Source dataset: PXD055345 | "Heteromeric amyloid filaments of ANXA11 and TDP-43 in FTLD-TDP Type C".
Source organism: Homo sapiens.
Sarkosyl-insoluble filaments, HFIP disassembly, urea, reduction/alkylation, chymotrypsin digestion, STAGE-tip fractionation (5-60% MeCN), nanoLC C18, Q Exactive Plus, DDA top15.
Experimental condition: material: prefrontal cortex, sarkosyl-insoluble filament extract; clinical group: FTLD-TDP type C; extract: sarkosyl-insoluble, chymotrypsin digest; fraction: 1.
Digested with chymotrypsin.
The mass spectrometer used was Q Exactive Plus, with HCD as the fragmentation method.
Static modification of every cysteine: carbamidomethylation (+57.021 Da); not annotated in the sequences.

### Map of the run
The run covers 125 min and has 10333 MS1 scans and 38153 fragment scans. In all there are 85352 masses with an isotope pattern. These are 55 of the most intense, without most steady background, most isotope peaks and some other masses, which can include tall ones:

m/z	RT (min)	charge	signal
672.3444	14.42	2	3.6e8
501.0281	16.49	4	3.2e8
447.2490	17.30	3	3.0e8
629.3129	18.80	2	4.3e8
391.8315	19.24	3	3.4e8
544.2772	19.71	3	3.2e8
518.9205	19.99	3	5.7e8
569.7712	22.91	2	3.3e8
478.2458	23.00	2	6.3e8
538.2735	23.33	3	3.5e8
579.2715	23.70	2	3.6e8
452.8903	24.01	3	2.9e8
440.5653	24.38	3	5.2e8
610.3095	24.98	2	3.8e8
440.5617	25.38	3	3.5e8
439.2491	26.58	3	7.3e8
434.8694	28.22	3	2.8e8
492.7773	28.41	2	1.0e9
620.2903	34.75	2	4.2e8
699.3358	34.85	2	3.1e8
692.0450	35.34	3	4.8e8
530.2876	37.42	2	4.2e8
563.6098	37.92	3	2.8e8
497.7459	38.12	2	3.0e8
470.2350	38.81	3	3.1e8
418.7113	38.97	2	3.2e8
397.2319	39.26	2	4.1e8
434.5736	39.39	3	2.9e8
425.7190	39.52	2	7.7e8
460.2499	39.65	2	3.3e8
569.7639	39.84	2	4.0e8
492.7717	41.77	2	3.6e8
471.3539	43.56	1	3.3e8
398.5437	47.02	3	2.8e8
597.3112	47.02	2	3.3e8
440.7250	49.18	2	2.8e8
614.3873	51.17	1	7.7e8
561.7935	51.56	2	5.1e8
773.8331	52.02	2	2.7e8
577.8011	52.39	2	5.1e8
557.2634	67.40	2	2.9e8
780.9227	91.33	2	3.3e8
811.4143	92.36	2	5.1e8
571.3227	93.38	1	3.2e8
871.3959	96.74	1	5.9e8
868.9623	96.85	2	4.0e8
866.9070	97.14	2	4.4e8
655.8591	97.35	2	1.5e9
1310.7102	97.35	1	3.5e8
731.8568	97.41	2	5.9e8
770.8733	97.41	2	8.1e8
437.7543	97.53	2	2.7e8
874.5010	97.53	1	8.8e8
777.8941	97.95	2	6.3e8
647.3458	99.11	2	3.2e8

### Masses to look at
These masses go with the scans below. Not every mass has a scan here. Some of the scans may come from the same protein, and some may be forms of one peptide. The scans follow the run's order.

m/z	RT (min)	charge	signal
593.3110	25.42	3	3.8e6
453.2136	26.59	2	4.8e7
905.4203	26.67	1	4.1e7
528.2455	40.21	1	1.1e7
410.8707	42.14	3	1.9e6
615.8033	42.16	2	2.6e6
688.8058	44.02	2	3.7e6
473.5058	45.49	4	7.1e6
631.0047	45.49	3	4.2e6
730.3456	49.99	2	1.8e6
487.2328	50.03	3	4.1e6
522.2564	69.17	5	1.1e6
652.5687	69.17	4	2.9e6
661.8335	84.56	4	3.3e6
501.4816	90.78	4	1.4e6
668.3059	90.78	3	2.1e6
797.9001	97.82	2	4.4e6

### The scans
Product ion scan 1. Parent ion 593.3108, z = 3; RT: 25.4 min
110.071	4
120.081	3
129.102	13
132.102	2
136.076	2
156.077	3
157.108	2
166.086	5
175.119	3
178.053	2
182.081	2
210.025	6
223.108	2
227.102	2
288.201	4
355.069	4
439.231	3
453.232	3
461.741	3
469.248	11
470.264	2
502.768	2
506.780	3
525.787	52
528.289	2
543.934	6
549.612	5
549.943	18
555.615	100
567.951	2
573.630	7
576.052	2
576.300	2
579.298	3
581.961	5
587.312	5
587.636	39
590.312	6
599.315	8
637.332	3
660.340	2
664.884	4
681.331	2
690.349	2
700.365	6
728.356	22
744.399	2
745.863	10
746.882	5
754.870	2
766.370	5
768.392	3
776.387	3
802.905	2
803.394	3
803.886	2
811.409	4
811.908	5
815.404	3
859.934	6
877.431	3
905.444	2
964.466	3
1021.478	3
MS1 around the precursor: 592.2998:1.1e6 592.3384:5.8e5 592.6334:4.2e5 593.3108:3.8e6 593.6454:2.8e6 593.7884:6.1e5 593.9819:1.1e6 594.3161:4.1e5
Fragment annotation: 132.10 -> y1 +L | 288.20 -> y2 +R | 637.33 -> y5 +GYE | 766.37 -> y6 +E | 461.74 -> y7^2 +R | 525.79 -> y8^2 +K | 590.31 -> y9^2 +E | 690.35 -> y11^2 +AE | 746.88 -> y12^2 +L | 811.41 -> y13^2 +E | 599.32 -> b5 | 728.36 -> b6 +E | 506.78 -> b8^2 +KR | 745.86 -> b12^2 | 905.44 -> y7-NH3 | 453.23 -> y7-NH3^2 | 802.91 -> y13-NH3^2 | 815.40 -> b13-NH3^2 | 700.37 -> a6 | 587.31 -> p-H2O^3 | 587.64 -> p-NH3^3 | 136.08 -> imm(Y) | 811.91 -> y13^2+i
Assignment: RELAEEKREGYERL
Match confidence: 99%
From: Ferritin light chain (FTL, P02792)

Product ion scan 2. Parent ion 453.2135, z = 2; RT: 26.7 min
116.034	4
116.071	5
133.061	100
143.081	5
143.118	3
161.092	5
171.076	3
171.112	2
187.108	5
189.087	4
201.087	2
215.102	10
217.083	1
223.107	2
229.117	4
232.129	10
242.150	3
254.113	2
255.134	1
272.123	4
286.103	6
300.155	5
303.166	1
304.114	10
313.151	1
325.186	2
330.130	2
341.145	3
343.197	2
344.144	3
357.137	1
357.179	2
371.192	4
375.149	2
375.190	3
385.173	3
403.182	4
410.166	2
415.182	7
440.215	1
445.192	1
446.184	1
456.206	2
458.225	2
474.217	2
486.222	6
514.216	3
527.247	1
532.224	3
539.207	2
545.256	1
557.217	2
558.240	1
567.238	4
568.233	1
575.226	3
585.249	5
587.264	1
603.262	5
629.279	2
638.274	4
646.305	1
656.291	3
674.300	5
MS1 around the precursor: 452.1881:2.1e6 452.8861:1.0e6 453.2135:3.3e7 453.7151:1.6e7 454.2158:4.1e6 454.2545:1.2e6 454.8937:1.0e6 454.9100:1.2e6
Fragment annotation: 133.06 -> y1 +N | 232.13 -> y2 +V | 303.17 -> y3 +A | 189.09 -> b2 +ST | 304.11 -> b3 +D | 403.18 -> b4 +V | 532.22 -> b5 +E | 603.26 -> b6 +A | 674.30 -> b7 +A | 116.03 -> y1-NH3 | 215.10 -> y2-NH3 | 357.18 -> y4-NH3 | 486.22 -> y5-NH3 | 171.08 -> b2-H2O | 286.10 -> b3-H2O | 385.17 -> b4-H2O | 514.22 -> b5-H2O | 585.25 -> b6-H2O | 656.29 -> b7-H2O | 161.09 -> a2 | 375.19 -> a4 | 646.31 -> a7 | 143.08 -> int(AA) | 143.12 -> int(AV-CO) | 171.11 -> int(AV) | 201.09 -> int(EA) | 217.08 -> int(TD) | 229.12 -> int(VE) | 242.15 -> int(AAV) | 254.11 -> int(EAA-H2O) | 272.12 -> int(EAA) | 300.16 -> int(VEA) | 344.14 -> int(DVE) | 371.19 -> int(VEAA) | 415.18 -> int(DVEA) | 445.19 -> int(TDVE)
Assignment: STDVEAAVN
Match confidence: 99%
From: Ferritin light chain (FTL, P02792)

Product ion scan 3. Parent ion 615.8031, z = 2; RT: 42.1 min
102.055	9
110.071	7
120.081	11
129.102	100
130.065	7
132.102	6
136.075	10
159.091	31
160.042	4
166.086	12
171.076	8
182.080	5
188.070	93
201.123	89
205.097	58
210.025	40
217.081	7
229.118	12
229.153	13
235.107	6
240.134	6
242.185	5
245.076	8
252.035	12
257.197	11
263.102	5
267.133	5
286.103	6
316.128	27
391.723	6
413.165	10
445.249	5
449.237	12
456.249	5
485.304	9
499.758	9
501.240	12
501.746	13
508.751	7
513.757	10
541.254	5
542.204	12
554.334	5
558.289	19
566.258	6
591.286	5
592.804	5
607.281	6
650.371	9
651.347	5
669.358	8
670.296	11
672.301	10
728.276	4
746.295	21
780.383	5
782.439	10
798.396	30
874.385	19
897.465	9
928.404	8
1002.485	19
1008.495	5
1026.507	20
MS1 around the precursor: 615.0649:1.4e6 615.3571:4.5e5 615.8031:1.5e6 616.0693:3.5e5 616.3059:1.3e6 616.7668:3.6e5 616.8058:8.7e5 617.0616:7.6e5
Fragment annotation: 205.10 -> y1 +W | 746.30 -> y6 | 874.39 -> y7 +K | 1002.49 -> y8 +K | 501.75 -> y8^2 | 558.29 -> y9^2 +I | 229.12 -> b2 +DI | 485.30 -> b4 +KK | 782.44 -> b7 +PAE | 391.72 -> b7^2 | 897.47 -> b8 +D | 449.24 -> b8^2 | 1026.51 -> b9 +E | 513.76 -> b9^2 | 316.13 -> y2-H2O | 1008.50 -> b9-H2O | 201.12 -> a2 | 217.08 -> int(ED-CO) | 242.19 -> int(IK) | 245.08 -> int(ED) | 257.20 -> int(KK) | 413.17 -> int(PAED) | 542.20 -> int(PAEDE) | 102.06 -> imm(E) | 159.09 -> imm(W)
Assignment: DIKKPAEDEW
Match confidence: 99%
From: Ferritin light chain (FTL, P02792)

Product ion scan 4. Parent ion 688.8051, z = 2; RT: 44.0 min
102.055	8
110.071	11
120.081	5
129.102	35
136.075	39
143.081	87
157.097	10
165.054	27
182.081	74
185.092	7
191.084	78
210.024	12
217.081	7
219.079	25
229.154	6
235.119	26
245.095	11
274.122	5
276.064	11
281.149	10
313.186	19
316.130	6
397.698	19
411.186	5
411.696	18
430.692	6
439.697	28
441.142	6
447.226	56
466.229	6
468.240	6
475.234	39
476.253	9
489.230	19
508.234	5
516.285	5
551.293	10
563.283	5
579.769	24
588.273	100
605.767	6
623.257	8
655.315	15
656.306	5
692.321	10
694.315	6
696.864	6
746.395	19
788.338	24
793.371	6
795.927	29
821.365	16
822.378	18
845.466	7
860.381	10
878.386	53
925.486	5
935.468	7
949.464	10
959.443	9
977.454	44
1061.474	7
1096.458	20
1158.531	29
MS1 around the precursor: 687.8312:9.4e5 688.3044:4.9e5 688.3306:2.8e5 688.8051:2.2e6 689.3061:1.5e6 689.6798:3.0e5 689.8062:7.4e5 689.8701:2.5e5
Fragment annotation: 182.08 -> y1 +Y | 281.15 -> y2 +V | 1061.47 -> y9 | 1158.53 -> y10 +P | 579.77 -> y10^2 | 219.08 -> b2 +SM | 316.13 -> b3 +P | 694.32 -> b6 +SKY | 1096.46 -> b10 | 191.08 -> a2 | 313.19 -> int(PSK) | 466.23 -> int(SKYS) | 476.25 -> int(PSKY) | 563.28 -> int(PSKYS) | 692.32 -> int(PSKYSE) | 102.06 -> imm(E) | 136.08 -> imm(Y)
Assignment: SMPSKYSEEGVY
Match confidence: 80%
Could also be: something unlisted 20%

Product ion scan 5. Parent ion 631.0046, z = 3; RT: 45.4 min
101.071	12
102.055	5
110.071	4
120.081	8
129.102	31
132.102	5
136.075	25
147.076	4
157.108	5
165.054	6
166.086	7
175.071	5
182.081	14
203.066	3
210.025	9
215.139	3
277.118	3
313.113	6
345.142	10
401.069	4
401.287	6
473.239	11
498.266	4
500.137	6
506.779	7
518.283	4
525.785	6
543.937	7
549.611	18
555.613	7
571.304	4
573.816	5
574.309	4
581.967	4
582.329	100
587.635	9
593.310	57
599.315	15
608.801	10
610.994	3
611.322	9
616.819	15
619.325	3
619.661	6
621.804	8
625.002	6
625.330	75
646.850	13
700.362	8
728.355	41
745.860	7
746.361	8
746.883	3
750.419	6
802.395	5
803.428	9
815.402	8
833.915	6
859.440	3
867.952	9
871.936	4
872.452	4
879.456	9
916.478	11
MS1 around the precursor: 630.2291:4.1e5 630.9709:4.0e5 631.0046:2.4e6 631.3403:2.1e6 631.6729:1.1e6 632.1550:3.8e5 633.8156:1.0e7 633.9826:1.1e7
Against scan 1, this peptide measures about 113.08 Da heavier. Recurring here: that scan's b5, b6, b8^2, b12^2 and y1. Shifted by that mass, divided by the ion's charge: that scan's y2 to 401.29 (y3 here), y5 to 750.42 (y6 here), y6 to 879.46 (y7 here), y7^2 to 518.28 (y8^2 here), y8^2 to 582.33 (y9^2 here).
Fragment annotation: 132.10 -> y1 +L | 401.29 -> y3 +RL | 750.42 -> y6 +GYE | 879.46 -> y7 +E | 518.28 -> y8^2 +R | 582.33 -> y9^2 +K | 646.85 -> y10^2 +E | 746.88 -> y12^2 +AE | 803.43 -> y13^2 +L | 867.95 -> y14^2 +E | 599.32 -> b5 | 728.36 -> b6 +E | 506.78 -> b8^2 +KR | 571.30 -> b9^2 +E | 745.86 -> b12^2 +GYE | 573.82 -> y9-NH3^2 | 859.44 -> y14-NH3^2 | 498.27 -> b8-NH3^2 | 815.40 -> b13-NH3^2 | 871.94 -> b14-NH3^2 | 700.36 -> a6 | 625.00 -> p-H2O^3 | 625.33 -> p-NH3^3 | 102.06 -> imm(E) | 136.08 -> imm(Y) | 746.36 -> b12^2+i
Assignment: RELAEEKREGYERLL
Match confidence: 99%
From: Ferritin light chain (FTL, P02792)

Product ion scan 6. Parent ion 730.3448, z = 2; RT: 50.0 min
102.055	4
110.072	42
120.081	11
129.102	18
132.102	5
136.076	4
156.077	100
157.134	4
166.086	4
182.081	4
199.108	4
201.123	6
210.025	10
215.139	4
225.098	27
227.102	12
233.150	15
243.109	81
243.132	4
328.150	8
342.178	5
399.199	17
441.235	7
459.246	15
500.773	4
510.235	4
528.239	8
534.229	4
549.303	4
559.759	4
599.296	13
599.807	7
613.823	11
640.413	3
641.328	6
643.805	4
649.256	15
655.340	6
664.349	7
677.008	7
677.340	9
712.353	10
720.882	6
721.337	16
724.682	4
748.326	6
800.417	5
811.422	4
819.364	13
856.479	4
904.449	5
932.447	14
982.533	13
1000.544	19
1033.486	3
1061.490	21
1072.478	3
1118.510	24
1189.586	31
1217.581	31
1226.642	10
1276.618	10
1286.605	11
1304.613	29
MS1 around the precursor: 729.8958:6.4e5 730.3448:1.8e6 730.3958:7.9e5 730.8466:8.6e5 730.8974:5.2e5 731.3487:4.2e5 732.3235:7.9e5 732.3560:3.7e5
Fragment annotation: 156.08 -> y1 +H | 243.11 -> y2 +S | 342.18 -> y3 +V | 399.20 -> y4 +G | 528.24 -> y5 +E | 641.33 -> y6 +L | 599.30 -> y11^2 | 534.23 -> b4 | 649.26 -> b5 +D | 748.33 -> b6 +V | 819.36 -> b7 +A | 932.45 -> b8 +L | 1061.49 -> b9 +E | 1118.51 -> b10 +G | 559.76 -> b10^2 | 1217.58 -> b11 +V | 1304.61 -> b12 +S | 225.10 -> y2-H2O | 510.24 -> y5-H2O | 1286.61 -> b12-H2O | 643.81 -> b12-H2O^2 | 904.45 -> a8 | 1189.59 -> a11 | 1276.62 -> a12 | 721.34 -> p-H2O^2 | 215.14 -> int(LE-CO) | 243.13 -> int(LE) | 102.06 -> imm(E) | 110.07 -> imm(H) | 120.08 -> imm(F)
Assignment: FDRDDVALEGVSH
Match confidence: 99%
From: Ferritin light chain (FTL, P02792)

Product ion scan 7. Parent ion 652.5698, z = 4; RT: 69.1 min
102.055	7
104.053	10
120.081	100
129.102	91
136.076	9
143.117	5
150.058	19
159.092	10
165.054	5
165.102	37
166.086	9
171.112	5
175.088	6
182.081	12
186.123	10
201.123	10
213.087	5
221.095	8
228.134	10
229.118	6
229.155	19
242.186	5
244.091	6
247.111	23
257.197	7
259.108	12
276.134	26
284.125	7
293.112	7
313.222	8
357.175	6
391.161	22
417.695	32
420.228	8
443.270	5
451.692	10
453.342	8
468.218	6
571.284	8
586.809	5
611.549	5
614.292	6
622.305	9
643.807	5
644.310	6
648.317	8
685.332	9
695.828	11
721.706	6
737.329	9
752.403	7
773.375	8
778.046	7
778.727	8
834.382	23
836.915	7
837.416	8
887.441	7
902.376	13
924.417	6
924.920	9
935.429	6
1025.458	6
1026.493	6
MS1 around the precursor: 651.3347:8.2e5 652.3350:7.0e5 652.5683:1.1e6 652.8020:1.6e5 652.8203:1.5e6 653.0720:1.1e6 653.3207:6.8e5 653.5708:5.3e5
Fragment annotation: 150.06 -> y1 +M | 221.10 -> y2 +A | 420.23 -> y4 +KA | 622.31 -> y6 +AM | 737.33 -> y7 +D | 834.38 -> y8 +P | 417.70 -> y8^2 | 935.43 -> y9 +T | 468.22 -> y9^2 | 924.42 -> y17^2 | 778.05 -> y21^3 | 276.13 -> b2 +FQ | 391.16 -> b3 +D | 836.92 -> b14^2 | 887.44 -> b15^2 +T | 259.11 -> b2-NH3 | 648.32 -> p-NH3^4 | 186.12 -> int(GK) | 201.12 -> int(DI-CO) | 213.09 -> int(PD) | 229.12 -> int(DI) | 242.19 -> int(IK) | 244.09 -> int(QD) | 257.20 -> int(KK) | 284.13 -> int(PDA) | 357.18 -> int(QDI) | 614.29 -> int(PDAMKA) | 102.06 -> imm(E) | 104.05 -> imm(M) | 120.08 -> imm(F) | 159.09 -> imm(W) | 837.42 -> b14^2+i | 924.92 -> y17^2+i
Assignment: FQDIKKPAEDEWGKTPDAMKAAM
Match confidence: 99%
From: Ferritin light chain (FTL, P02792)

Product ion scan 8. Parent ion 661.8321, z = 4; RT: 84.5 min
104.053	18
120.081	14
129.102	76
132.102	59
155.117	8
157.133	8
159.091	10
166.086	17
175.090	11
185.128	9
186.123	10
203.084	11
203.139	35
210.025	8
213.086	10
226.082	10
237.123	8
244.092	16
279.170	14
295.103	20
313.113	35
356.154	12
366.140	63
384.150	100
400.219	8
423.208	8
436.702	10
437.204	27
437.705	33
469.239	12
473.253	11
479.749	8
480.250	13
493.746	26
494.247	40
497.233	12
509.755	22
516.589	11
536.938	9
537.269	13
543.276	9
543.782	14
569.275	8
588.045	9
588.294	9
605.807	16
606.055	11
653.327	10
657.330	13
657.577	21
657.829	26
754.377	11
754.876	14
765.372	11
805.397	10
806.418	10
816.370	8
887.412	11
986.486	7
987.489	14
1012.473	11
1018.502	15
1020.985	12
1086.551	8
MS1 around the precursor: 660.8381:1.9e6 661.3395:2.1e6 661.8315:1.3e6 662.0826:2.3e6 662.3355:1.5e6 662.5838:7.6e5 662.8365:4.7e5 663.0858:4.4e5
Fragment annotation: 132.10 -> y1 +L | 203.14 -> y2 +A | 806.42 -> y8 | 1018.50 -> y10 +PD | 509.76 -> y10^2 | 244.09 -> b2 +QD | 1020.99 -> b18^2 | 185.13 -> y2-H2O | 226.08 -> b2-H2O | 569.28 -> b10-NH3^2 | 754.38 -> b13-H2O^2 | 754.88 -> b13-NH3^2 | 805.40 -> b14-NH3^2 | 1012.47 -> b18-NH3^2 | 657.33 -> p-H2O^4 | 657.58 -> p-NH3^4 | 473.25 -> int(WGKT) | 104.05 -> imm(M) | 159.09 -> imm(W) | 657.83 -> p-NH3^4+i
Assignment: QDIKKPAEDEWGKTPDAMKAAMAL
Match confidence: 90%
From: Ferritin light chain (FTL, P02792)

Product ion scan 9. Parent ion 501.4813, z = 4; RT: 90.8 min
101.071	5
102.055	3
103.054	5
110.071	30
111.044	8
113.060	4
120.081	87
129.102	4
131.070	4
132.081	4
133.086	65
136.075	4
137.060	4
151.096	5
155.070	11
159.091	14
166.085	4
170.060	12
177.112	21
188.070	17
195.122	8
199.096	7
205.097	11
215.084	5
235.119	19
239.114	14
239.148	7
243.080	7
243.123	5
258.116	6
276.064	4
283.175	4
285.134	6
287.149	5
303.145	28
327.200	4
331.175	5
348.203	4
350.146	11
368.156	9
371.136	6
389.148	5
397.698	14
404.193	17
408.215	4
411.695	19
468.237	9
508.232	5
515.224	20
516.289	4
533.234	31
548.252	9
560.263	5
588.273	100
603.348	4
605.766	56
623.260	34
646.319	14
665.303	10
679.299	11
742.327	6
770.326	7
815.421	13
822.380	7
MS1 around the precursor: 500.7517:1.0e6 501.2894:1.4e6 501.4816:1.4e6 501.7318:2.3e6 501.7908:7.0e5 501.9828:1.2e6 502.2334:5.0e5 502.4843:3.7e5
Fragment annotation: 166.09 -> y1 +F | 303.15 -> y2 +H | 404.19 -> y3 +T | 533.23 -> y4 +E | 646.32 -> y5 +L | 588.27 -> b6 | 822.38 -> b8 +PH | 411.70 -> b8^2 | 468.24 -> b9^2 +L | 548.25 -> b10^2 +C | 605.77 -> b11^2 +D | 679.30 -> b12^2 +F | 285.13 -> y2-H2O | 515.22 -> y4-H2O | 258.12 -> y4-H2O^2 | 235.12 -> int(PH) | 239.11 -> int(TH) | 276.06 -> int(CD) | 348.20 -> int(PHL) | 350.15 -> int(DPH) | 368.16 -> int(ETH) | 389.15 -> int(LCD) | 508.23 -> int(PHLC) | 623.26 -> int(PHLCD) | 770.33 -> int(PHLCDF) | 102.06 -> imm(E) | 110.07 -> imm(H) | 120.08 -> imm(F)
Assignment: GSARTDPHLCDFLETHF
Match confidence: 99%
From: Ferritin light chain (FTL, P02792)

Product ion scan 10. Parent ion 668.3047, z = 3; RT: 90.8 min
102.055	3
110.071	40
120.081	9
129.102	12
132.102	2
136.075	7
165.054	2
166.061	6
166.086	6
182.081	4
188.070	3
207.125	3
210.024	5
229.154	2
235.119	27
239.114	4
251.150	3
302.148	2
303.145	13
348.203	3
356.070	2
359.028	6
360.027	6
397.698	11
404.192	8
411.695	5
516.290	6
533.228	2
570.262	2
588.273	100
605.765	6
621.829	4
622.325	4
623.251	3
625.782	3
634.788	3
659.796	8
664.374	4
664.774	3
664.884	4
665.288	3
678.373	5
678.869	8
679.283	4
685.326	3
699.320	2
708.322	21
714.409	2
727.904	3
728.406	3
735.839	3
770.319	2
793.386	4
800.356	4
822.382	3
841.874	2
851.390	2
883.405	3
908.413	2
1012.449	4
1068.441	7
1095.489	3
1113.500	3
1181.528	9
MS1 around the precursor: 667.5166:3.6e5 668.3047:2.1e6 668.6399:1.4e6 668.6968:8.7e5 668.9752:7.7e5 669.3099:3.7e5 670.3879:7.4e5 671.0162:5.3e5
The same neutral mass as scan 9, at another charge and at about the same time. The peaks in common include scan 9's b6, b8, b8^2, b11^2, y1, y2 and y3.
Fragment annotation: 166.09 -> y1 +F | 303.15 -> y2 +H | 404.19 -> y3 +T | 793.39 -> y6 +FLE | 908.41 -> y7 +D | 1068.44 -> y8 +C | 1181.53 -> y9 +L | 659.80 -> y10^2 +H | 708.32 -> y11^2 +P | 588.27 -> b6 | 685.33 -> b7 +P | 822.38 -> b8 +H | 411.70 -> b8^2 | 1095.49 -> b10 +LC | 605.77 -> b11^2 +D | 735.84 -> b13^2 +FL | 800.36 -> b14^2 +E | 699.32 -> y11-H2O^2 | 570.26 -> b6-H2O | 841.87 -> b15-H2O^2 | 207.13 -> int(PH-CO) | 235.12 -> int(PH) | 239.11 -> int(TH) | 251.15 -> int(HL) | 348.20 -> int(PHL) | 102.06 -> imm(E) | 110.07 -> imm(H) | 120.08 -> imm(F)
Assignment: GSARTDPHLCDFLETHF
Match confidence: 99%
From: Ferritin light chain (FTL, P02792)

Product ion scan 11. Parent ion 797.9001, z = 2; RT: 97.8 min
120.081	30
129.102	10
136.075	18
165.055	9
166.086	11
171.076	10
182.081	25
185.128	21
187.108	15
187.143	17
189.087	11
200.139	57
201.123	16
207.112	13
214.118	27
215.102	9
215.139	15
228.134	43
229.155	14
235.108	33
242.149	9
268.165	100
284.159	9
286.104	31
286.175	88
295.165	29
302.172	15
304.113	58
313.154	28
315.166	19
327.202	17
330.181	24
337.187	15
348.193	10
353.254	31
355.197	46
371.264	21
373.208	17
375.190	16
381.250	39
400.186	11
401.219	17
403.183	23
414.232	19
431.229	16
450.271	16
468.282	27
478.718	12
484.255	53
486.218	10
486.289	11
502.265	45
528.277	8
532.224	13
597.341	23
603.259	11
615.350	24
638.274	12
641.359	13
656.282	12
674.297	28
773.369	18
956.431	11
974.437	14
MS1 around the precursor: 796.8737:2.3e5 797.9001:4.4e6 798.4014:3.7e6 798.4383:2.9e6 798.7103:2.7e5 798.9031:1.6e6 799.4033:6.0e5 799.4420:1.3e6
Relative to scan 2, the neutral mass is about 689.37 Da heavier. The peaks in common include that scan's b2, b3, b4, b5, b6 and b7.
Fragment annotation: 182.08 -> y1 +Y | 295.17 -> y2 +L | 189.09 -> b2 +ST | 304.11 -> b3 +D | 403.18 -> b4 +V | 532.22 -> b5 +E | 603.26 -> b6 +A | 674.30 -> b7 +A | 773.37 -> b8 +V | 974.44 -> b10 +NS | 171.08 -> b2-H2O | 286.10 -> b3-H2O | 656.28 -> b7-H2O | 956.43 -> b10-H2O | 375.19 -> a4 | 242.15 -> int(AAV) | 315.17 -> int(NSL) | 327.20 -> int(LVN) | 414.23 -> int(VNSL) | 136.08 -> imm(Y)
Assignment: STDVEAAVNSLVNLY
Match confidence: 99%
From: Ferritin light chain (FTL, P02792)

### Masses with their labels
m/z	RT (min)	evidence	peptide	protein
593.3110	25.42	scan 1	RELAEEKREGYERL	FTL
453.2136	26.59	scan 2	STDVEAAVN	FTL
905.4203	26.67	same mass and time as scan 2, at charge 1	STDVEAAVN	FTL
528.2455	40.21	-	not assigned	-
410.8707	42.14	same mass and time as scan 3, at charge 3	DIKKPAEDEW	FTL
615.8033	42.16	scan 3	DIKKPAEDEW	FTL
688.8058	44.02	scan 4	SMPSKYSEEGVY (uncertain)	-
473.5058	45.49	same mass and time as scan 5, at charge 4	RELAEEKREGYERLL	FTL
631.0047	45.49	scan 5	RELAEEKREGYERLL	FTL
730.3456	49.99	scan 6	FDRDDVALEGVSH	FTL
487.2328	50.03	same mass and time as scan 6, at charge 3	FDRDDVALEGVSH	FTL
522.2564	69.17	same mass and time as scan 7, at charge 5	FQDIKKPAEDEWGKTPDAMKAAM	FTL
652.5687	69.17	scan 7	FQDIKKPAEDEWGKTPDAMKAAM	FTL
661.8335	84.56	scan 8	QDIKKPAEDEWGKTPDAMKAAMAL	FTL
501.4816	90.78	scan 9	GSARTDPHLCDFLETHF	FTL
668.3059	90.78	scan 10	GSARTDPHLCDFLETHF	FTL
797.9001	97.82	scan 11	STDVEAAVNSLVNLY	FTL

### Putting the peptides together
- Scans 1, 2, 3, 5, 6, 7, 8, 9, 10 and 11: 9 peptides of Ferritin light chain (FTL, P02792). These scans cover residues 10-24, 38-50, 53-67, 79-103 and 118-134 of its 175 residues.